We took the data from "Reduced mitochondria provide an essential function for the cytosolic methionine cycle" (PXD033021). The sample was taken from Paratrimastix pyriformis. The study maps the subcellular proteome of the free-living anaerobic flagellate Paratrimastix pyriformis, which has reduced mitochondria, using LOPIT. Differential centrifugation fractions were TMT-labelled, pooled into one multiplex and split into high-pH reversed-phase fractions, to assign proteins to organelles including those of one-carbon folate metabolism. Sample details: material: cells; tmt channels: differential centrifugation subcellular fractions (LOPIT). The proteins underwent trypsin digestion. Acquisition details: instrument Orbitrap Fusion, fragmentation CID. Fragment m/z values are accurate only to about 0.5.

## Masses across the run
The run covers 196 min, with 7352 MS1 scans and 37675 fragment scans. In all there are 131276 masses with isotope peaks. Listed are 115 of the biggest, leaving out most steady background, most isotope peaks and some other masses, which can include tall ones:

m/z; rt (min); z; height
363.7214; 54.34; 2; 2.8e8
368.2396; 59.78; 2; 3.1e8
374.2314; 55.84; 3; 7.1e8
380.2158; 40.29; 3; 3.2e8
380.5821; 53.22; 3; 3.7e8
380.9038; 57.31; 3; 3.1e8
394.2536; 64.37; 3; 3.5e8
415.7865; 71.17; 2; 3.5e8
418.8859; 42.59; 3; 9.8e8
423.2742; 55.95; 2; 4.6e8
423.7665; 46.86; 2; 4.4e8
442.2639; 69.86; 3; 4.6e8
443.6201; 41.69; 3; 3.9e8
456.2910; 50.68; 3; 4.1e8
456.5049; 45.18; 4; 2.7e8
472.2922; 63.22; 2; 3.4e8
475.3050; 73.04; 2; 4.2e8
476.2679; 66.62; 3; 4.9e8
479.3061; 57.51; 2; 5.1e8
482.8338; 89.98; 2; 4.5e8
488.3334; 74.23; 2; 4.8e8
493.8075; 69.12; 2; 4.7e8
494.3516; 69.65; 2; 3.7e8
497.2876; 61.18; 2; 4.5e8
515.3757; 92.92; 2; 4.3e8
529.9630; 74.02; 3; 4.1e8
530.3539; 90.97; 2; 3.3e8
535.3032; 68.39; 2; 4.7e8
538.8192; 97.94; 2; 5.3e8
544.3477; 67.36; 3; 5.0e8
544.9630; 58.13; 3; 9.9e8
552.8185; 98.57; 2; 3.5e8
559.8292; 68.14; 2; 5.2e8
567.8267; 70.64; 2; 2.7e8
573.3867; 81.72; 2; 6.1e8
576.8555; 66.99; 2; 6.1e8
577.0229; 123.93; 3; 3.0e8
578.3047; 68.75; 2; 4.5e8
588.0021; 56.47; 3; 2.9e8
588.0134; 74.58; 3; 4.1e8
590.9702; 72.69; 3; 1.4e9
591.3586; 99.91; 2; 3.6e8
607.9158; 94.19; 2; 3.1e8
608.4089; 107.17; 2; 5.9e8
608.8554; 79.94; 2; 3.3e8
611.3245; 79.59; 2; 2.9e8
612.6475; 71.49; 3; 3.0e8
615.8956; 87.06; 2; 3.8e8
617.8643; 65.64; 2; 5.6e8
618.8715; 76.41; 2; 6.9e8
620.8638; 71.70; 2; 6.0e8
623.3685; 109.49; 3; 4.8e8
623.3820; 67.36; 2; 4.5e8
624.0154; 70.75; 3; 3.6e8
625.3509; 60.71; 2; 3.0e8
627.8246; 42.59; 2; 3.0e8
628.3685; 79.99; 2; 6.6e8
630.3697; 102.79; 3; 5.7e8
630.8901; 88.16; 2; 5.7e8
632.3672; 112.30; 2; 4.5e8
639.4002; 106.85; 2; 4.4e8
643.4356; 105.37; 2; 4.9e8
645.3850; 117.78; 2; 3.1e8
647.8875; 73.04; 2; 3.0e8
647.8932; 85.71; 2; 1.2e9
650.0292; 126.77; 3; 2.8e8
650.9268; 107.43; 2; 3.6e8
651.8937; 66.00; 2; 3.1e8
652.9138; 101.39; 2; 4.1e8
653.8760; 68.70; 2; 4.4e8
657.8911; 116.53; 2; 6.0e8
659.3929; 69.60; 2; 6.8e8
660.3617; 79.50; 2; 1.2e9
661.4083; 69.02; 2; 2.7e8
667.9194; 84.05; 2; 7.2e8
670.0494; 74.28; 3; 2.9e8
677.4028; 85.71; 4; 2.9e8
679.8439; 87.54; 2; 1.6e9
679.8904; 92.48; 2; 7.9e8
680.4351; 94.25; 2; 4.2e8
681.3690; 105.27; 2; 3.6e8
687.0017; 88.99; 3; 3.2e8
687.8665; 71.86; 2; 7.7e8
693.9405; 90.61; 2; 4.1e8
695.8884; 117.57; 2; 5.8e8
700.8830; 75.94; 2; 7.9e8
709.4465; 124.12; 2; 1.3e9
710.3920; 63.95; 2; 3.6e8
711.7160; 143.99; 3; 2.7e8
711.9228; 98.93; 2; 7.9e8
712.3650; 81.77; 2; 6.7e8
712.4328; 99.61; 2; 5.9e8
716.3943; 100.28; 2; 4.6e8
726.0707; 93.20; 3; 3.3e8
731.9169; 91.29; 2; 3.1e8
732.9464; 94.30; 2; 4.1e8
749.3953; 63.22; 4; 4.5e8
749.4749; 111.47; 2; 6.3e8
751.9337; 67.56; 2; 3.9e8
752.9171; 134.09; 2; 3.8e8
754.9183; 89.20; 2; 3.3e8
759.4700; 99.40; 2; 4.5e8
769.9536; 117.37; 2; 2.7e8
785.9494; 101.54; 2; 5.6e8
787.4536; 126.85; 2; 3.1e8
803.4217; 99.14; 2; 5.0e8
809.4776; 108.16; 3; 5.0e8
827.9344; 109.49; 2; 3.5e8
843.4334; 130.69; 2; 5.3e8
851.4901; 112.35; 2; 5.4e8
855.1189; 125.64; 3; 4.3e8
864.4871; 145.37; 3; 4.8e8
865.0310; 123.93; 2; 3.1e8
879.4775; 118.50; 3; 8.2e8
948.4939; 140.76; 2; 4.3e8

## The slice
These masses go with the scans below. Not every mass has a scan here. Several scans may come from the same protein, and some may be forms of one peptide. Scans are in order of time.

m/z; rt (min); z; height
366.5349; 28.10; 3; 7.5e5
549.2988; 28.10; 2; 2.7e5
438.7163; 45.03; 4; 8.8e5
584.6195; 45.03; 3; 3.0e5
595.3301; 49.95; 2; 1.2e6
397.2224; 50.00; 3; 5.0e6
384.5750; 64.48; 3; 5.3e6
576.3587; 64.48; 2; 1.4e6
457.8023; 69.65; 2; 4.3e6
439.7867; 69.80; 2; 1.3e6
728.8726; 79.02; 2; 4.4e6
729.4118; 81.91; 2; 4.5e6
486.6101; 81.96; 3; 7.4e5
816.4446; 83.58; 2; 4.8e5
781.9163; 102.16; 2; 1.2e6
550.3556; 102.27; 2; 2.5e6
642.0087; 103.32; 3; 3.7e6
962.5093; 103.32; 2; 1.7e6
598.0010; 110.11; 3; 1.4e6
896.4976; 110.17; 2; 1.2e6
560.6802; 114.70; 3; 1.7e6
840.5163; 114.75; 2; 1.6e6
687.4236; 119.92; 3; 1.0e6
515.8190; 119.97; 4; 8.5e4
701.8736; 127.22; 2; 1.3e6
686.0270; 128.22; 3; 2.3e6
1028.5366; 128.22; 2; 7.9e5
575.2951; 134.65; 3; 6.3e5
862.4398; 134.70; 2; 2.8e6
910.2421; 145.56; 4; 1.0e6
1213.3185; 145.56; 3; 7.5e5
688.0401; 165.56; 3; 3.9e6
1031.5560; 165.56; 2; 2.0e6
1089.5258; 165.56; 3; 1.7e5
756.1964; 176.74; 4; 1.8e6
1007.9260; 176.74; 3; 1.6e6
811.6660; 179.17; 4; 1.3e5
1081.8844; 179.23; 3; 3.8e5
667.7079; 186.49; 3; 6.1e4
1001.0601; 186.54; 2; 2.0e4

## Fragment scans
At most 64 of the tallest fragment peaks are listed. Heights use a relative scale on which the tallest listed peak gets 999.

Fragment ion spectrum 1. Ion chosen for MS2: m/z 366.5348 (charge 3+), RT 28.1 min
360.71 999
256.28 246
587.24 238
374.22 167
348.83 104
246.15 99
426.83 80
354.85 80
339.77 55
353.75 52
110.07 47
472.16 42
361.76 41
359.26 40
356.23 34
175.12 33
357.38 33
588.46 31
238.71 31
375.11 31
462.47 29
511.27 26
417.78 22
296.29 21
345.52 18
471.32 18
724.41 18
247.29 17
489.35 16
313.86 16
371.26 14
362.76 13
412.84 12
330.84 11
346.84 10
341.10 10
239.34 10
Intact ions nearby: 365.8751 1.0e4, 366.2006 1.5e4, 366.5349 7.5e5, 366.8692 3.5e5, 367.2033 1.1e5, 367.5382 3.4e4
Peak assignments: 175.12 = y1 +R; 246.15 = y2 +A; 374.22 = y3 +Q; 511.27 = y4 +H; 256.28 = y4++; 359.26 = b1 +(+229.16)-E; 472.16 = b2 +L; 587.24 = b3 +D; 724.41 = b4 +H; 426.83 = b5++ +Q; 462.47 = b6++ +A; 356.23 = y3-H2O; 353.75 = b4-H2O++; 417.78 = b5-H2O++; 360.71 = precursor-H2O+++; 110.07 = imm(H); 375.11 = y3 M+1
Top candidate: (+229.16)-ELDHQAR (very strong, 99%)
Protein: 6-deoxyerythronolide-B synthase EryA1 (PAPYR_2110, A0ABQ8UUU9)

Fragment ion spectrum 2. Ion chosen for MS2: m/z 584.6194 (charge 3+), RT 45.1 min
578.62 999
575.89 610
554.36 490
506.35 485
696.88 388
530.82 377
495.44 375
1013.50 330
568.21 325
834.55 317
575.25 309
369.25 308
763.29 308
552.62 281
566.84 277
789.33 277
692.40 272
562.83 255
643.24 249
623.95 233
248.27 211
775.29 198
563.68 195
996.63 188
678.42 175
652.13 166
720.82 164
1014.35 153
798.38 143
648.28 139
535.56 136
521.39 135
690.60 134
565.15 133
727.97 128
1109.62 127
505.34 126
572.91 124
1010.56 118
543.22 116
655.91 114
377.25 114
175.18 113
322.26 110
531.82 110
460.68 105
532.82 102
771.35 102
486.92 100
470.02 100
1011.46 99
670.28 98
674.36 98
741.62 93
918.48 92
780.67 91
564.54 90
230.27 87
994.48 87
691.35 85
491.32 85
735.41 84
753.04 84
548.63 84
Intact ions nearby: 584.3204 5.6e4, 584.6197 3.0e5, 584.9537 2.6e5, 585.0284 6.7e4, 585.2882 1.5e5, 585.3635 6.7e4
Peak assignments: 175.18 = y1 +R; 369.25 = y3 +GH; 506.35 = y4 +H; 643.24 = y5 +H; 322.26 = y5++; 771.35 = y6 +Q; 918.48 = y7 +F; 495.44 = y8++ +A; 763.29 = b4; 834.55 = b5 +A; 491.32 = b6++ +F; 1109.62 = b7 +Q; 623.95 = b8++ +H; 692.40 = b9++ +H; 720.82 = b10++ +G; 789.33 = b11++ +H; 578.62 = precursor-H2O+++
Top candidate: (+229.16)-MIC(+57.02)EAFQHHGHR (very strong, 99%)
Protein: 6-deoxyerythronolide-B synthase EryA1 (PAPYR_2110, A0ABQ8UUU9)

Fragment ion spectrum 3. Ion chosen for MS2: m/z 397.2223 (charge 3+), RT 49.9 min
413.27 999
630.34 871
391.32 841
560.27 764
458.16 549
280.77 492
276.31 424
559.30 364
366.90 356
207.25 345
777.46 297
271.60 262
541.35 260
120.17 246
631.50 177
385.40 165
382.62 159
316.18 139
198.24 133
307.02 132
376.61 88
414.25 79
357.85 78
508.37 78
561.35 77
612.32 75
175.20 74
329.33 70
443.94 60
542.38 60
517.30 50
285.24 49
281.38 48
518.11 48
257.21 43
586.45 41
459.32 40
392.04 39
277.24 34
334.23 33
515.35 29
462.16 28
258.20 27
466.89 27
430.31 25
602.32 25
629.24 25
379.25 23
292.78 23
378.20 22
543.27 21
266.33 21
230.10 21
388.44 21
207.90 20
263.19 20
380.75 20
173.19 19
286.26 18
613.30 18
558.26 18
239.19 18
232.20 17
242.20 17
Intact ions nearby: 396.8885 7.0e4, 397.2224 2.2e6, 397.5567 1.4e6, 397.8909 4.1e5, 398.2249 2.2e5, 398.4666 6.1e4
Peak assignments: 175.20 = y1 +R; 276.31 = y2 +T; 413.27 = y3 +H; 207.25 = y3++; 560.27 = y4 +F; 280.77 = y4++; 366.90 = y6++ +TA; 329.33 = b1 +(+229.16)-V; 559.30 = b3 +ET; 630.34 = b4 +A; 777.46 = b5 +F; 508.37 = b7++ +HT; 271.60 = y4-H2O++; 541.35 = b3-H2O; 612.32 = b4-H2O; 430.31 = a2; 316.18 = y5++ or b4++; 458.16 = b6++ or b2; 391.32 = precursor-H2O+++; 120.17 = imm(F); 414.25 = y3 M+1; 542.38 = b3-H2O M+1; 561.35 = y4 M+1; 631.50 = b4 M+1
Top candidate: (+229.16)-VETAFHTR (very strong, 99%)
Protein: 6-deoxyerythronolide-B synthase EryA1 (PAPYR_2110, A0ABQ8UUU9)

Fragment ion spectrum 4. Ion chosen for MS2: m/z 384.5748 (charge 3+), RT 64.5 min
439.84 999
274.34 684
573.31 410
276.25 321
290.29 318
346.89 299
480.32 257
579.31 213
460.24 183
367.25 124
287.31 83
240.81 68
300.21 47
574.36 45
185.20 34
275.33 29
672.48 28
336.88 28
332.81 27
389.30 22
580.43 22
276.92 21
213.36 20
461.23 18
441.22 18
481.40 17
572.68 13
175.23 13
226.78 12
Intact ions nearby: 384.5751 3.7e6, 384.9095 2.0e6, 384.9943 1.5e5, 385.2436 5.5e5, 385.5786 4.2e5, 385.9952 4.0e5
Peak assignments: 274.34 = y2 +VR; 389.30 = y3 +D; 460.24 = y4 +A; 573.31 = y5 +L; 287.31 = y5++; 672.48 = y6 +V; 336.88 = y6++; 367.25 = b1 +(+229.16)-H; 480.32 = b2 +L; 240.81 = b2++; 579.31 = b3 +V; 290.29 = b3++; 346.89 = b4++ +L; 439.84 = b6++ +AD; 461.23 = y4 M+1; 481.40 = b2 M+1; 574.36 = y5 M+1; 580.43 = b3 M+1
Top candidate: (+229.16)-HLVLADVR (very strong, 99%)
Protein: 6-deoxyerythronolide-B synthase EryA1 (PAPYR_2110, A0ABQ8UUU9)

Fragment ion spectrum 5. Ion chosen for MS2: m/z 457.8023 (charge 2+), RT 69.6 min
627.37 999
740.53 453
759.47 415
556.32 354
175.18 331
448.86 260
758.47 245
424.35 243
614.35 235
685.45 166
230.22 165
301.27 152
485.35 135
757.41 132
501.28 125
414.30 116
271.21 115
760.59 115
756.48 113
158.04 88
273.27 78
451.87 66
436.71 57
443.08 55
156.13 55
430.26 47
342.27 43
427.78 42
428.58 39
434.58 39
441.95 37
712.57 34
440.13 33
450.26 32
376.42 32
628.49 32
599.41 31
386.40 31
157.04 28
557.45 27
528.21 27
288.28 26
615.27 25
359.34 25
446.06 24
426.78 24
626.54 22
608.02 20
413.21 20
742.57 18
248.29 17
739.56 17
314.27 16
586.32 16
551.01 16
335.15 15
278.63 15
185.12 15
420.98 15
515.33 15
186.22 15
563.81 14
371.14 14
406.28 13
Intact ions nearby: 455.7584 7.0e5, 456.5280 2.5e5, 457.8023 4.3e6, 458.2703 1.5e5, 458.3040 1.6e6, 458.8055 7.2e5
Peak assignments: 175.18 = y1 +R; 288.28 = y2 +L; 359.34 = y3 +A; 430.26 = y4 +A; 501.28 = y5 +A; 614.35 = y6 +L; 301.27 = b1 +(+229.16)-A; 414.30 = b2 +L; 485.35 = b3 +A; 556.32 = b4 +A; 627.37 = b5 +A; 740.53 = b6 +L; 158.04 = y1-NH3; 271.21 = y2-NH3; 342.27 = y3-NH3; 273.27 = a1; 386.40 = a2; 599.41 = a5; 448.86 = precursor-H2O++; 557.45 = b4 M+1; 615.27 = y6 M+1; 628.49 = b5 M+1
Top candidate: (+229.16)-ALAAALR (weak, 60%); alternatively (+229.16)-ALAAAIR (very weak, 35%)
Protein: 6-deoxyerythronolide-B synthase EryA1 (PAPYR_2110, A0ABQ8UUU9)

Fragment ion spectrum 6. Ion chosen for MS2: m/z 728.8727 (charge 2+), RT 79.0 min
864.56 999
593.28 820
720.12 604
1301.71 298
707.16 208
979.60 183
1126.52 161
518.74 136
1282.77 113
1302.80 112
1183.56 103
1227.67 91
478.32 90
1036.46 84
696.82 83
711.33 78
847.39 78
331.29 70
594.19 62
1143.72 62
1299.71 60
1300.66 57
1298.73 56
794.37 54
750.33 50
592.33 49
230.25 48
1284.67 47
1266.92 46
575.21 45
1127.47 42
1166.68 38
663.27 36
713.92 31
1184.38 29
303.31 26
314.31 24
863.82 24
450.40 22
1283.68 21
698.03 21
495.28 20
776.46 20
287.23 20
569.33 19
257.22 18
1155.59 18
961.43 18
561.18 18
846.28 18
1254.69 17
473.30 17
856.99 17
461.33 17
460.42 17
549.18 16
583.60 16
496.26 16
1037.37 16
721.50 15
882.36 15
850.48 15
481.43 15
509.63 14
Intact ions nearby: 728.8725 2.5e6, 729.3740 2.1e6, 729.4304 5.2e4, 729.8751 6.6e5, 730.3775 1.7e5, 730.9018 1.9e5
Peak assignments: 592.33 = y5; 663.27 = y6 +A; 750.33 = y7 +S; 864.56 = y8 +N; 1126.52 = y10 +FD; 331.29 = b1 +(+229.16)-T; 593.28 = b3 +FD; 794.37 = b5 +NS; 1036.46 = b8 +ANG; 1183.56 = b9 +F; 1282.77 = b10 +V; 1166.68 = b9-NH3; 303.31 = a1; 450.40 = a2; 478.32 = y4 or b2; 979.60 = y9 or b7; 720.12 = precursor-H2O++; 594.19 = b3 M+1; 1037.37 = b8 M+1; 1127.47 = y10 M+1; 1184.38 = b9 M+1; 1283.68 = b10 M+1
Top candidate: (+229.16)-TFDNSANGFVR (very strong, 99%)
Protein: 6-deoxyerythronolide-B synthase EryA1 (PAPYR_2110, A0ABQ8UUU9)

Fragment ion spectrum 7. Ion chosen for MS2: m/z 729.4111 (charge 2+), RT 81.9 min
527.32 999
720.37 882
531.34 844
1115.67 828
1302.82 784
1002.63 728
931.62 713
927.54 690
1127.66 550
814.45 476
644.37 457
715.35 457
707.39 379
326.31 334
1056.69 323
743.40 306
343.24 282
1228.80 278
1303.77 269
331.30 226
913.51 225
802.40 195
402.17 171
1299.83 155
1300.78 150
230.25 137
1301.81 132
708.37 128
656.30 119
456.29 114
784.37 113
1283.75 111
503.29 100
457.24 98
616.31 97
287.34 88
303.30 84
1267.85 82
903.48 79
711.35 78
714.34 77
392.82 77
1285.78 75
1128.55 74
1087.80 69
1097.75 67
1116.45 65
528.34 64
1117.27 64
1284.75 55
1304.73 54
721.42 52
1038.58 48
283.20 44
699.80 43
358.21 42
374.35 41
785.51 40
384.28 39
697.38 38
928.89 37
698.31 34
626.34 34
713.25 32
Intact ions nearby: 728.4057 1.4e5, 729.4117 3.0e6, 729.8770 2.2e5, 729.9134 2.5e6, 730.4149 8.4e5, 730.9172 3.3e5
Peak assignments: 343.24 = y3 +PAR; 456.29 = y4 +L; 527.32 = y5 +A; 656.30 = y6 +E; 743.40 = y7 +S; 814.45 = y8 +A; 927.54 = y9 +L; 1056.69 = y10 +E; 1127.66 = y11 +A; 331.30 = b1 +(+229.16)-T; 402.17 = b2 +A; 531.34 = b3 +E; 644.37 = b4 +L; 715.35 = b5 +A; 802.40 = b6 +S; 931.62 = b7 +E; 1002.63 = b8 +A; 1115.67 = b9 +L; 1283.75 = b11 +PA; 1038.58 = y10-H2O; 384.28 = b2-H2O; 626.34 = b4-H2O; 697.38 = b5-H2O; 784.37 = b6-H2O; 913.51 = b7-H2O; 1097.75 = b9-H2O; 303.30 = a1; 374.35 = a2; 503.29 = a3; 616.31 = a4; 903.48 = a7; 720.37 = precursor-H2O++; 528.34 = y5 M+1; 785.51 = b6-H2O M+1; 1128.55 = y11 M+1; 1284.75 = b11 M+1
Top candidate: (+229.16)-TAELASEALPAR (very strong, 99%)
Protein: 6-deoxyerythronolide-B synthase EryA1 (PAPYR_2110, A0ABQ8UUU9)

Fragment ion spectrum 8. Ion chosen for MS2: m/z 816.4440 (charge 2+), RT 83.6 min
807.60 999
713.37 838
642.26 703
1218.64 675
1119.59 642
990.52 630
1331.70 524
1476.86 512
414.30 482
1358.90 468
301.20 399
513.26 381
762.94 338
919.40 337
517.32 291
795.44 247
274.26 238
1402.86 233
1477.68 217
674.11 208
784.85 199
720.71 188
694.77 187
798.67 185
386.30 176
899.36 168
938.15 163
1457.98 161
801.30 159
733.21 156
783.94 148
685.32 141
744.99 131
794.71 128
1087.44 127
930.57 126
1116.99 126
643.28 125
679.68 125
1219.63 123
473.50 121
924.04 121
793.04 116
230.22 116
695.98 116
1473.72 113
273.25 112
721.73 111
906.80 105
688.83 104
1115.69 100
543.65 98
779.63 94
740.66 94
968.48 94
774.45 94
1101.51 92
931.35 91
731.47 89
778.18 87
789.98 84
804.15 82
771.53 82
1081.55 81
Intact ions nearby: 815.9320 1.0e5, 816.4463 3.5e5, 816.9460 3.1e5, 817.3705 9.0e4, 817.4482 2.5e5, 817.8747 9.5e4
Peak assignments: 274.26 = y2 +VR; 517.32 = y4 +NE; 919.40 = y8; 990.52 = y9 +A; 1119.59 = y10 +E; 1218.64 = y11 +V; 1331.70 = y12 +I; 301.20 = b1 +(+229.16)-A; 414.30 = b2 +I; 513.26 = b3 +V; 642.26 = b4 +E; 713.37 = b5 +A; 1115.69 = b9; 1358.90 = b11 +NE; 1101.51 = y10-H2O; 273.25 = a1; 386.30 = a2; 807.60 = precursor-H2O++; 643.28 = b4 M+1; 1219.63 = y11 M+1
Top candidate: (+229.16)-AIVEAVSSENEVR (very strong, 99%)
Protein: 6-deoxyerythronolide-B synthase EryA1 (PAPYR_2110, A0ABQ8UUU9)

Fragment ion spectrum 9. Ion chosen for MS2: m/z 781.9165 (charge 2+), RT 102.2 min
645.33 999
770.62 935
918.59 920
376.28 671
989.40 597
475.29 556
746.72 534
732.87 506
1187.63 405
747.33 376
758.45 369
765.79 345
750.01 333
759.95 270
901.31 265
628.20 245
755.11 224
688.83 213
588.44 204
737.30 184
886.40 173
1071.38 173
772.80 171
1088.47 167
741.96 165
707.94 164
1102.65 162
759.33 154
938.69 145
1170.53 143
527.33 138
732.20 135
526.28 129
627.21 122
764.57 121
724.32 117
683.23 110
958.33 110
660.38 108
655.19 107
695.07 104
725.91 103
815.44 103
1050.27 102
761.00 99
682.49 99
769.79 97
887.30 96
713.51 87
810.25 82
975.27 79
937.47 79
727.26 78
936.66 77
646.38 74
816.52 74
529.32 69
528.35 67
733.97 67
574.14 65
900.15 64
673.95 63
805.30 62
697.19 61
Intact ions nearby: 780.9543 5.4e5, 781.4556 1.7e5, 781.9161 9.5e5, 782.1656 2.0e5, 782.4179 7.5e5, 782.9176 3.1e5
Peak assignments: 376.28 = y1 +K(+229.16); 475.29 = y2 +V; 588.44 = y3 +L; 758.45 = y5 +LG; 918.59 = y6 +C(+57.02); 989.40 = y7 +A; 1102.65 = y8 +L; 660.38 = y10++ +GC(+57.02); 574.14 = b5; 805.30 = b7 +AC(+57.02); 975.27 = b9 +LG; 1088.47 = b10 +L; 1187.63 = b11 +V; 627.21 = b6-H2O; 628.20 = b6-NH3; 901.31 = b8-NH3; 958.33 = b9-NH3; 1071.38 = b10-NH3; 1170.53 = b11-NH3; 645.33 = y4 or b6; 772.80 = precursor-H2O++; 759.33 = y5 M+1
Top candidate: NEGC(+57.02)LAC(+57.02)LGLVK(+229.16) (very strong, 99%)
Protein: 6-deoxyerythronolide-B synthase EryA1 (PAPYR_2110, A0ABQ8UUU9)

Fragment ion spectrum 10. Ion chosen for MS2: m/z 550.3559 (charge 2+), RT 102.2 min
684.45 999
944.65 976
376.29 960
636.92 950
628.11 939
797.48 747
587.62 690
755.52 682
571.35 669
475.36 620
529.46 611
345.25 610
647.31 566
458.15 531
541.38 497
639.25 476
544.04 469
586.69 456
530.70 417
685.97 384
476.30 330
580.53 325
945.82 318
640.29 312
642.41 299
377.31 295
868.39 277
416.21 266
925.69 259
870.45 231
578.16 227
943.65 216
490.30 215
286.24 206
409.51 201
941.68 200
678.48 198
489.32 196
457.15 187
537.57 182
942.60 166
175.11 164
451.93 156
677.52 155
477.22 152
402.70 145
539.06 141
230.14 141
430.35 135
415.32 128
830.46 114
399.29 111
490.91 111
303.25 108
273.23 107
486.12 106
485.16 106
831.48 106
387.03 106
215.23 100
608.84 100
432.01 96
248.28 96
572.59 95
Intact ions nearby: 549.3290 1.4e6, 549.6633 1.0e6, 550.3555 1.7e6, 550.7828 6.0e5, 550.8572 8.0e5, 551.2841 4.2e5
Peak assignments: 175.11 = y1 +R; 303.25 = y3 +AG; 416.21 = y4 +I; 529.46 = y5 +I; 642.41 = y6 +I; 755.52 = y7 +L; 345.25 = b1 +(+229.16)-D; 458.15 = b2 +L; 571.35 = b3 +I; 684.45 = b4 +I; 797.48 = b5 +I; 925.69 = b7 +AG; 430.35 = a2; 541.38 = precursor-H2O++
Top candidate: (+229.16)-DLIIIAGR (very strong, 99%)
Protein: 6-deoxyerythronolide-B synthase EryA1 (PAPYR_2110, A0ABQ8UUU9)

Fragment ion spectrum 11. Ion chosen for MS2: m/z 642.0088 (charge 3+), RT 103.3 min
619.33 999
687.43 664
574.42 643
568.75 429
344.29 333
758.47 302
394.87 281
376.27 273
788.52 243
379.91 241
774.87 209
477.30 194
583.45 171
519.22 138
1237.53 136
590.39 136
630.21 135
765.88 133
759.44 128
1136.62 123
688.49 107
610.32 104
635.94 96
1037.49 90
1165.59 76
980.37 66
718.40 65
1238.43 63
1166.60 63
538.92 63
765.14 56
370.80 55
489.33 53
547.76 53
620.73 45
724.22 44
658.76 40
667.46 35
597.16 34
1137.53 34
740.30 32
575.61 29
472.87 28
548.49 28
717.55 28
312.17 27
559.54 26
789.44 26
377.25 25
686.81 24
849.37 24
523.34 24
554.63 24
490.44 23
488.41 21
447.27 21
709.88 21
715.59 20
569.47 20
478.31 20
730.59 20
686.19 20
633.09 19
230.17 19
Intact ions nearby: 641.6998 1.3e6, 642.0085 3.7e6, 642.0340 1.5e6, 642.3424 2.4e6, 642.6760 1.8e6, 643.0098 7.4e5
Peak assignments: 376.27 = y1 +K(+229.16); 477.30 = y2 +T; 590.39 = y3 +I; 687.43 = y4 +P; 344.29 = y4++; 788.52 = y5 +T; 394.87 = y5++; 472.87 = y7++ +GV; 849.37 = b6; 980.37 = b7 +M; 1037.49 = b8 +G; 519.22 = b8++; 1136.62 = b9 +V; 568.75 = b9++; 1237.53 = b10 +T; 619.33 = b10++; 774.87 = b13++ +PIT; 718.40 = b4-NH3; 610.32 = b10-H2O++; 658.76 = b11-H2O++; 765.88 = b13-H2O++; 635.94 = precursor-H2O+++; 377.25 = y1 M+1; 478.31 = y2 M+1; 688.49 = y4 M+1; 789.44 = y5 M+1; 1137.53 = b9 M+1; 1238.43 = b10 M+1
Top candidate: (+229.16)-MMNEGGMGVTPITK(+229.16) (very strong, 99%)
Protein: 6-deoxyerythronolide-B synthase EryA1 (PAPYR_2110, A0ABQ8UUU9)

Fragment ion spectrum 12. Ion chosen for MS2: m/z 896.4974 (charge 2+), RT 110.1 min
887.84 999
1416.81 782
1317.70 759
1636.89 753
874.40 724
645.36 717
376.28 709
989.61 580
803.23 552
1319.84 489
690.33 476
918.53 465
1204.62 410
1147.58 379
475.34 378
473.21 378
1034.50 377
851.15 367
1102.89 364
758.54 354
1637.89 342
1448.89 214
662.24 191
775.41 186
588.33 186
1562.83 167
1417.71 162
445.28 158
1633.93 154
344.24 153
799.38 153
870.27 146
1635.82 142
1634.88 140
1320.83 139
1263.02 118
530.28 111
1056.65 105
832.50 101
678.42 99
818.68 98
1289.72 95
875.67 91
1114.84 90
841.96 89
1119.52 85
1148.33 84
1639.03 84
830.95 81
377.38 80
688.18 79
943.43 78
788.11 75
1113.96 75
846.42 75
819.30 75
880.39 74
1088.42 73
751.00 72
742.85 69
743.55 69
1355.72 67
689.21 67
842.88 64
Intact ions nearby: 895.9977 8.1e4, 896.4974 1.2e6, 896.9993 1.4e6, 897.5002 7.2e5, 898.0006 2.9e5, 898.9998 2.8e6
Compared with scan 9, the neutral mass is about 229.16 Da heavier. Recurring here: scan 9's y1, y2, y3, y5, y6, y7 and y8. Moved by the same mass: scan 9's b7 to 1034.50, b9 to 1204.62, b10 to 1317.70, b11 to 1416.81.
Peak assignments: 376.28 = y1 +K(+229.16); 475.34 = y2 +V; 588.33 = y3 +L; 645.36 = y4 +G; 758.54 = y5 +L; 918.53 = y6 +C(+57.02); 989.61 = y7 +A; 1102.89 = y8 +L; 1319.84 = y10 +GC(+57.02); 1448.89 = y11 +E; 344.24 = b1 +(+229.16)-N; 473.21 = b2 +E; 530.28 = b3 +G; 690.33 = b4 +C(+57.02); 874.40 = b6 +LA; 1034.50 = b7 +C(+57.02); 1147.58 = b8 +L; 1204.62 = b9 +G; 1317.70 = b10 +L; 1416.81 = b11 +V; 445.28 = a2; 662.24 = a4; 775.41 = a5; 846.42 = a6; 1119.52 = a8; 887.84 = precursor-H2O++; 377.38 = y1 M+1; 1320.83 = y10 M+1; 1417.71 = b11 M+1
Top candidate: (+229.16)-NEGC(+57.02)LAC(+57.02)LGLVK(+229.16) (very strong, 99%)
Protein: 6-deoxyerythronolide-B synthase EryA1 (PAPYR_2110, A0ABQ8UUU9)

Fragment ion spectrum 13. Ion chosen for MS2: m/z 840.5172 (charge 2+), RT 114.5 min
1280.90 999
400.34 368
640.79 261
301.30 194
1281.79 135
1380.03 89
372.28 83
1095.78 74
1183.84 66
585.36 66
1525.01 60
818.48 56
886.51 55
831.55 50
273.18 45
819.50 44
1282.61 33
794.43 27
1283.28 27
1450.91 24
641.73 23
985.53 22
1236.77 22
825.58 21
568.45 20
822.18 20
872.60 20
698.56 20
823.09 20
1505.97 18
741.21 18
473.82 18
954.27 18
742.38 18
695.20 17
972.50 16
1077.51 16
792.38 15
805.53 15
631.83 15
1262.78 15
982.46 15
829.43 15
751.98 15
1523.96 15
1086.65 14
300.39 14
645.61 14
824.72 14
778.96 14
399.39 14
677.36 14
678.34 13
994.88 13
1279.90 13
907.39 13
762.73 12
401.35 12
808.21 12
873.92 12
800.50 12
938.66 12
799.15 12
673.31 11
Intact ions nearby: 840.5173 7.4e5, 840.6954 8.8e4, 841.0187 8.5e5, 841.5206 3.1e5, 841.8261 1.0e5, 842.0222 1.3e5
Peak assignments: 585.36 = y5; 886.51 = y8 +STI; 985.53 = y9 +V; 1183.84 = y11 +PT; 1280.90 = y12 +P; 640.79 = y12++; 1380.03 = y13 +V; 301.30 = b1 +(+229.16)-A; 400.34 = b2 +V; 794.43 = b6; 1095.78 = b9 +STI; 568.45 = y5-NH3; 273.18 = a1; 372.28 = a2; 831.55 = precursor-H2O++; 401.35 = b2 M+1; 1281.79 = y12 M+1
Top candidate: (+229.16)-AVPPTVSTIPTLVR (very strong, 99%)
Protein: 6-deoxyerythronolide-B synthase EryA1 (PAPYR_2110, A0ABQ8UUU9)

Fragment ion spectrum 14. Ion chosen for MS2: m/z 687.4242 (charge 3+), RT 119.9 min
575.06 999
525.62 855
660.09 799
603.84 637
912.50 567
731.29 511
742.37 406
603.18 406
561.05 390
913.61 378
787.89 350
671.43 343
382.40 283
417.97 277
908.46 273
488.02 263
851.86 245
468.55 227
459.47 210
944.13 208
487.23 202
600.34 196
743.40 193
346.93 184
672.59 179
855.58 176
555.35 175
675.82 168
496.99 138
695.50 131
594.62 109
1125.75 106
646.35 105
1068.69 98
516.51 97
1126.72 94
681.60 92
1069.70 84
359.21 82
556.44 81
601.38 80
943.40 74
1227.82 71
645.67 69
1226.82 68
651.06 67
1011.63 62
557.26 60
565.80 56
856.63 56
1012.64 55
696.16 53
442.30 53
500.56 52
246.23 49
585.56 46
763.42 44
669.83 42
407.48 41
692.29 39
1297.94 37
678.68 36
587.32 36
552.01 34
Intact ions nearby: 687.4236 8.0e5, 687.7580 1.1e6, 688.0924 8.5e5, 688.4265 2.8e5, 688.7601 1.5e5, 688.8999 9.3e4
Peak assignments: 246.23 = y2 +AR; 359.21 = y3 +I; 487.23 = y4 +Q; 600.34 = y5 +L; 671.43 = y6 +A; 742.37 = y7 +A; 855.58 = y8 +L; 912.50 = y9 +G; 1011.63 = y10 +V; 1068.69 = y11 +G; 1125.75 = y12 +G; 1226.82 = y13 +T; 442.30 = b2 +(+229.16)-VL; 555.35 = b3 +I; 692.29 = b4 +H; 346.93 = b4++; 763.42 = b5 +A; 382.40 = b5++; 417.97 = b6++ +A; 468.55 = b7++ +T; 496.99 = b8++ +G; 525.62 = b9++ +G; 575.06 = b10++ +V; 603.84 = b11++ +G; 660.09 = b12++ +L; 695.50 = b13++ +A; 731.29 = b14++ +A; 787.89 = b15++ +L; 851.86 = b16++ +Q; 908.46 = b17++ +I; 943.40 = b18++ +A; 675.82 = y15-H2O++; 516.51 = b9-H2O++; 565.80 = b10-H2O++; 651.06 = b12-H2O++; 681.60 = precursor-H2O+++; 556.44 = b3 M+1; 601.38 = y5 M+1; 672.59 = y6 M+1; 743.40 = y7 M+1; 856.63 = y8 M+1; 913.61 = y9 M+1; 1069.70 = y11 M+1; 1126.72 = y12 M+1
Top candidate: (+229.16)-VLIHAATGGVGLAALQIAR (very strong, 99%)
Protein: 6-deoxyerythronolide-B synthase EryA1 (PAPYR_2110, A0ABQ8UUU9)

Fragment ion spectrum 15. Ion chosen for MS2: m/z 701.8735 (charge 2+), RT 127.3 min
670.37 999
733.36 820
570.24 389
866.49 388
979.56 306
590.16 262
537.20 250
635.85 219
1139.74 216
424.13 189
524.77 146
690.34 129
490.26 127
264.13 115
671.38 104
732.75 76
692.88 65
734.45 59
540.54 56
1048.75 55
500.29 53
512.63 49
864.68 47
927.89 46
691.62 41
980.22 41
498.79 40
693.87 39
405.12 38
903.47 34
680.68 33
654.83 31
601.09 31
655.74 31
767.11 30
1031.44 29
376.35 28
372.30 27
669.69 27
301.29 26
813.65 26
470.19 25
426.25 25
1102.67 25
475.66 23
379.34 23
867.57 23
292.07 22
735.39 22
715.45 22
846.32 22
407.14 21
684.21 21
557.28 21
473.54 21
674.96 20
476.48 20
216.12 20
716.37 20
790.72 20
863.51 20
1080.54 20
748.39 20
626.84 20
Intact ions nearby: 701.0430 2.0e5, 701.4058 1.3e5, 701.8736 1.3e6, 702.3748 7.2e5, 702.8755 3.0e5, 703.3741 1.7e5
Peak assignments: 264.13 = y2 +MN; 424.13 = y3 +C(+57.02); 537.20 = y4 +L; 733.36 = y6 +PV; 846.32 = y7 +L; 903.47 = y8 +G; 1031.44 = y9 +Q; 1102.67 = y10 +A; 301.29 = b1 +(+229.16)-A; 372.30 = b2 +A; 500.29 = b3 +Q; 557.28 = b4 +G; 670.37 = b5 +L; 866.49 = b7 +PV; 979.56 = b8 +L; 1139.74 = b9 +C(+57.02); 407.14 = y3-NH3; 692.88 = precursor-H2O++; 671.38 = b5 M+1; 734.45 = y6 M+1; 867.57 = b7 M+1
Top candidate: (+229.16)-AAQGLPVLC(+57.02)MN (very strong, 99%)
Protein: 6-deoxyerythronolide-B synthase EryA1 (PAPYR_2110, A0ABQ8UUU9)

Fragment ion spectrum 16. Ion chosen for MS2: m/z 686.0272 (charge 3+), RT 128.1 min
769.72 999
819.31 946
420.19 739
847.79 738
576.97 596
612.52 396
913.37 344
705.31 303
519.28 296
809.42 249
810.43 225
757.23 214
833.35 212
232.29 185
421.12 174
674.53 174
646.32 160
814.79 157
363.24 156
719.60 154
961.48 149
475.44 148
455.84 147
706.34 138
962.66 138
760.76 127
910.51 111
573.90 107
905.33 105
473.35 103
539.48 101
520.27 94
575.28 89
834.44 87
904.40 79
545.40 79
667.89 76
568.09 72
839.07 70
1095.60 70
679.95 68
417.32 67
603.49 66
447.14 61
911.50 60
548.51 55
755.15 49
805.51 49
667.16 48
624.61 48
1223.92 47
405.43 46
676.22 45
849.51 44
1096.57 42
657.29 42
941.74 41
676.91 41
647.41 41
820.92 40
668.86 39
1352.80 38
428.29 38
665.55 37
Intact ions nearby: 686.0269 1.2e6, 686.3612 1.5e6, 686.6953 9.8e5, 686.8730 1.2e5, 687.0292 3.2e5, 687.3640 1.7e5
Peak assignments: 232.29 = y2 +GR; 363.24 = y3 +M; 420.19 = y4 +G; 519.28 = y5 +V; 705.31 = y6 +W; 833.35 = y7 +Q; 417.32 = y7++; 904.40 = y8 +A; 961.48 = y9 +G; 545.40 = y10++ +Q; 573.90 = y11++ +G; 814.79 = y15++; 428.29 = b2 +(+229.16)-VV; 575.28 = b3 +F; 646.32 = b4 +A; 809.42 = b5 +Y; 910.51 = b6 +T; 455.84 = b6++; 1095.60 = b8 +GQ; 548.51 = b8++; 576.97 = b9++ +G; 612.52 = b10++ +A; 769.72 = b12++ +QW; 819.31 = b13++ +V; 847.79 = b14++ +G; 913.37 = b15++ +M; 539.48 = b8-H2O++; 603.49 = b10-H2O++; 421.12 = y4 M+1; 520.27 = y5 M+1; 647.41 = b4 M+1; 706.34 = y6 M+1; 834.44 = y7 M+1; 911.50 = b6 M+1; 1096.57 = b8 M+1
Top candidate: (+229.16)-VVFAYTGQGAQWVGMGR (very strong, 99%)
Protein: 6-deoxyerythronolide-B synthase EryA1 (PAPYR_2110, A0ABQ8UUU9)

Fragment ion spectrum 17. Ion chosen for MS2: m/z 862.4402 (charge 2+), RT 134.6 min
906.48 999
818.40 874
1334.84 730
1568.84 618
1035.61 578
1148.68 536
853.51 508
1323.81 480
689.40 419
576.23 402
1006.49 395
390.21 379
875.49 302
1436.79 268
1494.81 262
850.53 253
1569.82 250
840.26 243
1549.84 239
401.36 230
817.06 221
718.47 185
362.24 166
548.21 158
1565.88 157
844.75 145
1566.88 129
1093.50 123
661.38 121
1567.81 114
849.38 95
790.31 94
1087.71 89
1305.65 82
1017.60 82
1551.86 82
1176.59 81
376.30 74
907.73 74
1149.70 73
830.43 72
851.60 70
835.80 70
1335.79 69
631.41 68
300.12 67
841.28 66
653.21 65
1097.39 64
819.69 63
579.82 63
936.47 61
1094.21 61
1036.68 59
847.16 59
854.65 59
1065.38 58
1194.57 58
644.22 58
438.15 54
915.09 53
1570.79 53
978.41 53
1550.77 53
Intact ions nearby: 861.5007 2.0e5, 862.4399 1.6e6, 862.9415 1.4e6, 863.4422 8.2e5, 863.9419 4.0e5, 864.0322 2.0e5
Peak assignments: 401.36 = y3 +LLR; 631.41 = y5 +TE; 718.47 = y6 +S; 849.38 = y7 +M; 906.48 = y8 +G; 1035.61 = y9 +E; 1148.68 = y10 +L; 1334.84 = y11 +W; 390.21 = b1 +(+229.16)-C(+57.02); 576.23 = b2 +W; 689.40 = b3 +L; 818.40 = b4 +E; 875.49 = b5 +G; 1006.49 = b6 +M; 1093.50 = b7 +S; 1194.57 = b8 +T; 1323.81 = b9 +E; 1436.79 = b10 +L; 1549.84 = b11 +L; 1017.60 = y9-H2O; 1176.59 = b8-H2O; 1305.65 = b9-H2O; 362.24 = a1; 548.21 = a2; 661.38 = a3; 853.51 = precursor-H2O++; 1036.68 = y9 M+1; 1149.70 = y10 M+1; 1335.79 = y11 M+1; 1550.77 = b11 M+1
Top candidate: (+229.16)-C(+57.02)WLEGMSTELLR (very strong, 99%)
Protein: 6-deoxyerythronolide-B synthase EryA1 (PAPYR_2110, A0ABQ8UUU9)

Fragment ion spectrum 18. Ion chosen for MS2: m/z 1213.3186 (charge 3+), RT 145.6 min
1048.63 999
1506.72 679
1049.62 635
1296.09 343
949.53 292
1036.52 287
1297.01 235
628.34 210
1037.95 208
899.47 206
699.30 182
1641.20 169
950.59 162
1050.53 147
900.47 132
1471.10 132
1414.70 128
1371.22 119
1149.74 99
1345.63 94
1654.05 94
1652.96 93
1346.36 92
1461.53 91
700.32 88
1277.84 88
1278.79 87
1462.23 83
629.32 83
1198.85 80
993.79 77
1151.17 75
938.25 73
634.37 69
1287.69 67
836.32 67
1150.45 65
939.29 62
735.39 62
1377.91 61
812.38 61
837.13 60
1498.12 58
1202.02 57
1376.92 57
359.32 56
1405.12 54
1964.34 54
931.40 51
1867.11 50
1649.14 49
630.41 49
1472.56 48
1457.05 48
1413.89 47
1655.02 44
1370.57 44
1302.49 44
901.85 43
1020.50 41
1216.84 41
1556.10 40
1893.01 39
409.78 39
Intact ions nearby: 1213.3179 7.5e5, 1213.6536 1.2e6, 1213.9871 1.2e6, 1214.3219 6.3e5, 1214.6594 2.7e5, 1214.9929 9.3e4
Peak assignments: 359.32 = y3 +ALR; 628.34 = y6 +PGD; 699.30 = y7 +A; 812.38 = y8 +I; 899.47 = y9 +S; 1036.52 = y10 +H; 1149.74 = y11 +I; 1277.84 = y12 +Q; 1376.92 = y13 +V; 1652.96 = y15 +FE; 1296.09 = y25++; 1345.63 = y26++ +V; 634.37 = b3 +(+229.16)-LYQ; 735.39 = b4 +T; 836.32 = b5 +T; 949.53 = b6 +L; 1048.63 = b7 +V; 1216.84 = b9 +PA; 1414.70 = b11 +PT; 993.79 = b17++; 1413.89 = b24++; 1461.53 = b25-H2O++; 629.32 = y6 M+1; 700.32 = y7 M+1; 900.47 = y9 M+1; 950.59 = b6 M+1; 1049.62 = b7 M+1; 1278.79 = y12 M+1; 1377.91 = y13 M+1; 1654.05 = y15 M+1
Top candidate: (+229.16)-LYQTTLVPAPTTAGENVFEVQIHSIAPGDALR (very strong, 99%)
Protein: 6-deoxyerythronolide-B synthase EryA1 (PAPYR_2110, A0ABQ8UUU9)

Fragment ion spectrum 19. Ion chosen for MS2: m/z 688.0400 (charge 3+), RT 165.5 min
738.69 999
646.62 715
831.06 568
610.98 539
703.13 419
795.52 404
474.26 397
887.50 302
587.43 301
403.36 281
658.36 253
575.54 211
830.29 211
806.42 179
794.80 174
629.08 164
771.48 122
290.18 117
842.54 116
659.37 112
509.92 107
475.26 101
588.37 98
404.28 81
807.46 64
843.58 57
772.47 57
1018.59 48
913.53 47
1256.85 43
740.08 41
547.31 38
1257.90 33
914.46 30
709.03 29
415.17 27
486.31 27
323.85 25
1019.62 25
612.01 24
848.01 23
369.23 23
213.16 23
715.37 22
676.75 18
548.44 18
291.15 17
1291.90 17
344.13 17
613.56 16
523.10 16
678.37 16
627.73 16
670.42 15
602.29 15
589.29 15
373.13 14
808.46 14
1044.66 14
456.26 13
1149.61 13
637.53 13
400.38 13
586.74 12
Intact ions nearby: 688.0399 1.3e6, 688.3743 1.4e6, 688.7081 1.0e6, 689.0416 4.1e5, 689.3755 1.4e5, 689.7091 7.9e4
Peak assignments: 290.18 = y2 +DR; 403.36 = y3 +L; 474.26 = y4 +A; 587.43 = y5 +L; 658.36 = y6 +A; 771.48 = y7 +L; 842.54 = y8 +A; 913.53 = y9 +A; 1044.66 = y10 +M; 1256.85 = y12 +PD; 629.08 = y12++; 709.03 = y13++ +C(+57.02); 547.31 = b3 +(+229.16)-VAF; 323.85 = b4++ +V; 806.42 = b5 +C(+57.02); 1018.59 = b7 +PD; 509.92 = b7++; 1149.61 = b8 +M; 575.54 = b8++; 610.98 = b9++ +A; 703.13 = b11++ +AL; 738.69 = b12++ +A; 794.80 = b13++ +L; 830.29 = b14++ +A; 646.62 = b10++ or b4; 404.28 = y3 M+1; 475.26 = y4 M+1; 548.44 = b3 M+1; 588.37 = y5 M+1; 659.37 = y6 M+1; 772.47 = y7 M+1; 807.46 = b5 M+1; 843.58 = y8 M+1; 914.46 = y9 M+1; 1019.62 = b7 M+1; 1257.90 = y12 M+1
Top candidate: (+229.16)-VAFVC(+57.02)PDMAALALALDR (very strong, 99%)
Protein: 6-deoxyerythronolide-B synthase EryA1 (PAPYR_2110, A0ABQ8UUU9)

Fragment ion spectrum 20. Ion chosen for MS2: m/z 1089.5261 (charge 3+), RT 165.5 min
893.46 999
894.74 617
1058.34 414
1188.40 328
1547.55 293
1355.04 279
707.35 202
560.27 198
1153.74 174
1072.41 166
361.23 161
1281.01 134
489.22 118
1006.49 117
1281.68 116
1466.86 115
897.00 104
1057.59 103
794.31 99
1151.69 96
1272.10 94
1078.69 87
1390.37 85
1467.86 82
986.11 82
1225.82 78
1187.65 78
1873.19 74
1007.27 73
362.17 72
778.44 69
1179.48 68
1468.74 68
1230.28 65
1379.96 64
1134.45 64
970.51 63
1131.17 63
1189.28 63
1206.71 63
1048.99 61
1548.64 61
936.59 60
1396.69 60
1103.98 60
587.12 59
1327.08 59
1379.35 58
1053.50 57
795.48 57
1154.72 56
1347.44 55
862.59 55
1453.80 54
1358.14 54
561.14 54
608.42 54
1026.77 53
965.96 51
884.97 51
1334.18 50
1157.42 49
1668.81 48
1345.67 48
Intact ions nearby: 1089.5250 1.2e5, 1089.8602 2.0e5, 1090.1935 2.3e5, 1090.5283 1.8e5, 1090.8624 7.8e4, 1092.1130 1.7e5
Peak assignments: 361.23 = y2 +WR; 489.22 = y3 +Q; 560.27 = y4 +A; 707.35 = y5 +F; 778.44 = y6 +A; 1006.49 = y8 +LD; 1153.74 = y9 +F; 894.74 = y16++; 608.42 = b4; 794.31 = b6 +SV; 936.59 = b17++; 1057.59 = b20++ +GNA; 1131.17 = b21++ +F; 1281.01 = b24++ +LDA; 1453.80 = b27++ +FAQ; 893.46 = y7 or b7; 1466.86 = y28-H2O++ or y13; 561.14 = y4 M+1; 795.48 = b6 M+1; 1154.72 = y9 M+1
Top candidate: (+229.16)-SSFGSVVPSEGESSYAAGNAFLDAFAQWR (very strong, 99%)
Protein: 6-deoxyerythronolide-B synthase EryA1 (PAPYR_2110, A0ABQ8UUU9)

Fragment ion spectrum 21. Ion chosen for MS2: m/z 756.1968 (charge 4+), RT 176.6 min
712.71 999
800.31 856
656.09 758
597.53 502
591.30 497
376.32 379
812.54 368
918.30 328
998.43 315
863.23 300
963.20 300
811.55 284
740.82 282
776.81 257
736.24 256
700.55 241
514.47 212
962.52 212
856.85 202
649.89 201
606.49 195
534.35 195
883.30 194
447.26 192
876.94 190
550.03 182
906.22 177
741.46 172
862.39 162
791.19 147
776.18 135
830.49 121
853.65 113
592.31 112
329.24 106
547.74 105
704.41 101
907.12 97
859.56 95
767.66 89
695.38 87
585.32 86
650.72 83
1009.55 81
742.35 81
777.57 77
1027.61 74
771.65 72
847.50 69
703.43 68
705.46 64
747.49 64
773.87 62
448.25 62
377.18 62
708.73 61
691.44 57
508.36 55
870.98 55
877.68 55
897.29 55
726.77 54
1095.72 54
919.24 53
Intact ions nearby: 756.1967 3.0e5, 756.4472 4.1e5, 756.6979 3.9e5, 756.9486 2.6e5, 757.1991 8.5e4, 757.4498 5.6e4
Peak assignments: 376.32 = y1 +K(+229.16); 447.26 = y2 +A; 534.35 = y3 +S; 591.30 = y4 +G; 704.41 = y5 +L; 514.47 = y8++ +PLL; 550.03 = y9++ +A; 585.32 = y10++ +A; 649.89 = y11++ +E; 700.55 = y12++ +T; 771.65 = y14++ +AA; 800.31 = y15++ +G; 856.85 = y16++ +L; 906.22 = y17++ +V; 329.24 = b1 +(+229.16)-V; 695.38 = b5; 656.09 = b12++; 740.82 = b14++ +LG; 776.81 = b15++ +A; 862.39 = b17++ +AT; 962.52 = b19++ +EA; 998.43 = b20++ +A; 1009.55 = y8-H2O; 847.50 = y16-H2O++; 767.66 = b15-H2O++; 918.30 = b18-H2O++; 853.65 = b7 or b17-H2O++; 377.18 = y1 M+1; 448.25 = y2 M+1; 592.31 = y4 M+1
Top candidate: (+229.16)-VPGLVSADGSVVLGAATEAAPLLLGSAK(+229.16) (very strong, 99%)
Protein: 6-deoxyerythronolide-B synthase EryA1 (PAPYR_2110, A0ABQ8UUU9)

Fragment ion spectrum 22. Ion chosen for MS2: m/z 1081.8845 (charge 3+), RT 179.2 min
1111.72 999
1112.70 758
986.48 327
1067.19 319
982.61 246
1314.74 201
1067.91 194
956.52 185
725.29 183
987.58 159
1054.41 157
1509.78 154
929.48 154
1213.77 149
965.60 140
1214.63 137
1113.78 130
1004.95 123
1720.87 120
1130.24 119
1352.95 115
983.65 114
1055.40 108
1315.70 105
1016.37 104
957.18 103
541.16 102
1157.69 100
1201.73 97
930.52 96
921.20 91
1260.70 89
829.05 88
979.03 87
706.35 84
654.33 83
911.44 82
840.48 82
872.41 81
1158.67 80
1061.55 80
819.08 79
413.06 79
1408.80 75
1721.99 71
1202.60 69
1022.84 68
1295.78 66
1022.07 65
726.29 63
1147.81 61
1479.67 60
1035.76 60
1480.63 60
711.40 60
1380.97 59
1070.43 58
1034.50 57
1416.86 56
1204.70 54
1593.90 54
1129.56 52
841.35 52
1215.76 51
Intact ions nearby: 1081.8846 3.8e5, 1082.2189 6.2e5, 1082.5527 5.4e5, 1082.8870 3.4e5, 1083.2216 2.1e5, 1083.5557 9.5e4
Peak assignments: 413.06 = y3 +WAH; 541.16 = y4 +Q; 654.33 = y5 +L; 725.29 = y6 +A; 872.41 = y7 +F; 929.48 = y8 +G; 986.48 = y9 +G; 1213.77 = y12 +GGL; 1314.74 = y13 +T; 1067.19 = y20++; 711.40 = b5; 840.48 = b6 +E; 982.61 = b8 +AA; 1111.72 = b9 +E; 1380.97 = b12 +PGD; 965.60 = b16++; 1016.37 = b17++ +T; 1129.56 = b20++ +GGL; 1295.78 = b24++; 956.52 = b16-H2O++; 1035.76 = b18-H2O++; 911.44 = b7 or y8-H2O; 726.29 = y6 M+1; 841.35 = b6 M+1; 930.52 = y8 M+1; 983.65 = b8 M+1; 987.58 = y9 M+1; 1112.70 = b9 M+1; 1214.63 = y12 M+1; 1315.70 = y13 M+1
Top candidate: (+229.16)-SPLALEAAEPGDC(+57.02)YLITGGLGGFALQWAH (very strong, 99%)
Protein: 6-deoxyerythronolide-B synthase EryA1 (PAPYR_2110, A0ABQ8UUU9)

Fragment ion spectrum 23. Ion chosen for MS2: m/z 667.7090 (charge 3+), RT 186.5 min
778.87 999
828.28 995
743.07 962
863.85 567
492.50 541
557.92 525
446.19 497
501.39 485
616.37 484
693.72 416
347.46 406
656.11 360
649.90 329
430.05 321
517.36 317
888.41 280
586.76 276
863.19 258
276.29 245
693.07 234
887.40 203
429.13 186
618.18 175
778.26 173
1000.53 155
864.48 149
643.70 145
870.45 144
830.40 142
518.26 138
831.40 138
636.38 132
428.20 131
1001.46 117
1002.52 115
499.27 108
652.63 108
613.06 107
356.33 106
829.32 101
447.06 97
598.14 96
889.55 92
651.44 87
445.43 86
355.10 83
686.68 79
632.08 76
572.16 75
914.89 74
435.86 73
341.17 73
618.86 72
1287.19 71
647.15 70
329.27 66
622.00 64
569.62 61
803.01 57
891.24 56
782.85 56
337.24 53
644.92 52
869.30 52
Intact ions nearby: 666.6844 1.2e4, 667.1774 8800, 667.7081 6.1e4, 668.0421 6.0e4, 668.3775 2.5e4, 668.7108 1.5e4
Peak assignments: 276.29 = y2 +TR; 347.46 = y3 +A; 446.19 = y4 +V; 517.36 = y5 +A; 616.37 = y6 +V; 830.40 = y8 +DV; 887.40 = y9 +G; 1000.53 = y10 +I; 430.05 = b2 +(+229.16)-AE; 888.41 = b6; 586.76 = b9++ +LIG; 643.70 = b10++ +D; 693.72 = b11++ +V; 743.07 = b12++ +V; 778.87 = b13++ +A; 828.28 = b14++ +V; 863.85 = b15++ +A; 329.27 = y3-H2O; 428.20 = y4-H2O; 429.13 = y4-NH3; 499.27 = y5-H2O; 870.45 = b6-H2O or y9-NH3; 447.06 = y4 M+1; 518.26 = y5 M+1; 889.55 = b6 M+1
Top candidate: (+229.16)-AEELESLIGDVVAVATR (very strong, 99%)
Protein: 6-deoxyerythronolide-B synthase EryA1 (PAPYR_2110, A0ABQ8UUU9)

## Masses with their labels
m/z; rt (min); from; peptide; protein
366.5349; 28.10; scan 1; (+229.16)-ELDHQAR; 6-deoxyerythronolide-B synthase EryA1 (A0ABQ8UUU9)
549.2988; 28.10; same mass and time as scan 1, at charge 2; (+229.16)-ELDHQAR; 6-deoxyerythronolide-B synthase EryA1 (A0ABQ8UUU9)
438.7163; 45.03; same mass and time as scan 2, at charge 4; (+229.16)-MIC(+57.02)EAFQHHGHR; 6-deoxyerythronolide-B synthase EryA1 (A0ABQ8UUU9)
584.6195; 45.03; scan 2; (+229.16)-MIC(+57.02)EAFQHHGHR; 6-deoxyerythronolide-B synthase EryA1 (A0ABQ8UUU9)
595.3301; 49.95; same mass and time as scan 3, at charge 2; (+229.16)-VETAFHTR; 6-deoxyerythronolide-B synthase EryA1 (A0ABQ8UUU9)
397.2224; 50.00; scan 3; (+229.16)-VETAFHTR; 6-deoxyerythronolide-B synthase EryA1 (A0ABQ8UUU9)
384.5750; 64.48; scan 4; (+229.16)-HLVLADVR; 6-deoxyerythronolide-B synthase EryA1 (A0ABQ8UUU9)
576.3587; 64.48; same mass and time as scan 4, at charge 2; (+229.16)-HLVLADVR; 6-deoxyerythronolide-B synthase EryA1 (A0ABQ8UUU9)
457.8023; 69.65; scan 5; (+229.16)-ALAAALR (I or L uncertain); 6-deoxyerythronolide-B synthase EryA1 (A0ABQ8UUU9)
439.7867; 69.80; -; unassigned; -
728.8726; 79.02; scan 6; (+229.16)-TFDNSANGFVR; 6-deoxyerythronolide-B synthase EryA1 (A0ABQ8UUU9)
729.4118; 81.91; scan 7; (+229.16)-TAELASEALPAR; 6-deoxyerythronolide-B synthase EryA1 (A0ABQ8UUU9)
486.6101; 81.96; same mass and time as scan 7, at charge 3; (+229.16)-TAELASEALPAR; 6-deoxyerythronolide-B synthase EryA1 (A0ABQ8UUU9)
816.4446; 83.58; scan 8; (+229.16)-AIVEAVSSENEVR; 6-deoxyerythronolide-B synthase EryA1 (A0ABQ8UUU9)
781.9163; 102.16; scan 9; NEGC(+57.02)LAC(+57.02)LGLVK(+229.16); 6-deoxyerythronolide-B synthase EryA1 (A0ABQ8UUU9)
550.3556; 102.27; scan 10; (+229.16)-DLIIIAGR; 6-deoxyerythronolide-B synthase EryA1 (A0ABQ8UUU9)
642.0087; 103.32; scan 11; (+229.16)-MMNEGGMGVTPITK(+229.16); 6-deoxyerythronolide-B synthase EryA1 (A0ABQ8UUU9)
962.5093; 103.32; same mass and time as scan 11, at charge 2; (+229.16)-MMNEGGMGVTPITK(+229.16); 6-deoxyerythronolide-B synthase EryA1 (A0ABQ8UUU9)
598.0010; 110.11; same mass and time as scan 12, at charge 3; (+229.16)-NEGC(+57.02)LAC(+57.02)LGLVK(+229.16); 6-deoxyerythronolide-B synthase EryA1 (A0ABQ8UUU9)
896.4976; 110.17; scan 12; (+229.16)-NEGC(+57.02)LAC(+57.02)LGLVK(+229.16); 6-deoxyerythronolide-B synthase EryA1 (A0ABQ8UUU9)
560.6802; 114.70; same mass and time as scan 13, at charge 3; (+229.16)-AVPPTVSTIPTLVR; 6-deoxyerythronolide-B synthase EryA1 (A0ABQ8UUU9)
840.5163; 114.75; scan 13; (+229.16)-AVPPTVSTIPTLVR; 6-deoxyerythronolide-B synthase EryA1 (A0ABQ8UUU9)
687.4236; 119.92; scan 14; (+229.16)-VLIHAATGGVGLAALQIAR; 6-deoxyerythronolide-B synthase EryA1 (A0ABQ8UUU9)
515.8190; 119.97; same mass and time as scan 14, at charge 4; (+229.16)-VLIHAATGGVGLAALQIAR; 6-deoxyerythronolide-B synthase EryA1 (A0ABQ8UUU9)
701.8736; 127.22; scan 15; (+229.16)-AAQGLPVLC(+57.02)MN; 6-deoxyerythronolide-B synthase EryA1 (A0ABQ8UUU9)
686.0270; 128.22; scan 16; (+229.16)-VVFAYTGQGAQWVGMGR; 6-deoxyerythronolide-B synthase EryA1 (A0ABQ8UUU9)
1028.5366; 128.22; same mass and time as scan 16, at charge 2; (+229.16)-VVFAYTGQGAQWVGMGR; 6-deoxyerythronolide-B synthase EryA1 (A0ABQ8UUU9)
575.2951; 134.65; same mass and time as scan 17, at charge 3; (+229.16)-C(+57.02)WLEGMSTELLR; 6-deoxyerythronolide-B synthase EryA1 (A0ABQ8UUU9)
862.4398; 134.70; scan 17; (+229.16)-C(+57.02)WLEGMSTELLR; 6-deoxyerythronolide-B synthase EryA1 (A0ABQ8UUU9)
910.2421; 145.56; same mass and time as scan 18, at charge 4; (+229.16)-LYQTTLVPAPTTAGENVFEVQIHSIAPGDALR; 6-deoxyerythronolide-B synthase EryA1 (A0ABQ8UUU9)
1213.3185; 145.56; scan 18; (+229.16)-LYQTTLVPAPTTAGENVFEVQIHSIAPGDALR; 6-deoxyerythronolide-B synthase EryA1 (A0ABQ8UUU9)
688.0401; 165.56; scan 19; (+229.16)-VAFVC(+57.02)PDMAALALALDR; 6-deoxyerythronolide-B synthase EryA1 (A0ABQ8UUU9)
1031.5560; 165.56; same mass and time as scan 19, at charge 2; (+229.16)-VAFVC(+57.02)PDMAALALALDR; 6-deoxyerythronolide-B synthase EryA1 (A0ABQ8UUU9)
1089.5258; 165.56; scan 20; (+229.16)-SSFGSVVPSEGESSYAAGNAFLDAFAQWR; 6-deoxyerythronolide-B synthase EryA1 (A0ABQ8UUU9)
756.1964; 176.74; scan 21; (+229.16)-VPGLVSADGSVVLGAATEAAPLLLGSAK(+229.16); 6-deoxyerythronolide-B synthase EryA1 (A0ABQ8UUU9)
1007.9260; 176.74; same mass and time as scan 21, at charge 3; (+229.16)-VPGLVSADGSVVLGAATEAAPLLLGSAK(+229.16); 6-deoxyerythronolide-B synthase EryA1 (A0ABQ8UUU9)
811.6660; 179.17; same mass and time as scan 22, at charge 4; (+229.16)-SPLALEAAEPGDC(+57.02)YLITGGLGGFALQWAH; 6-deoxyerythronolide-B synthase EryA1 (A0ABQ8UUU9)
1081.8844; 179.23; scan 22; (+229.16)-SPLALEAAEPGDC(+57.02)YLITGGLGGFALQWAH; 6-deoxyerythronolide-B synthase EryA1 (A0ABQ8UUU9)
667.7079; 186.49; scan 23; (+229.16)-AEELESLIGDVVAVATR; 6-deoxyerythronolide-B synthase EryA1 (A0ABQ8UUU9)
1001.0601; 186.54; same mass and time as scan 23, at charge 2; (+229.16)-AEELESLIGDVVAVATR; 6-deoxyerythronolide-B synthase EryA1 (A0ABQ8UUU9)

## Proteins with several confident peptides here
- Scans 1, 2, 3, 4, 5, 6, 7, 8, 9, 10, 11, 12, 13, 14, 15, 16, 17, 18, 19, 20, 21, 22 and 23: 22 peptides of 6-deoxyerythronolide-B synthase EryA1 (PAPYR_2110, A0ABQ8UUU9). These scans cover residues 56-62, 211-222, 468-475, 533-545, 1148-1175, 1584-1591, 1597-1613, 1689-1702, 1761-1772, 2031-2071, 2080-2087, 2187-2226, 2246-2259, 2652-2662, 2922-2938, 2984-3000, 3201-3207, 3488-3519, 3884-3895 and 4196-4214 of its 6229 residues.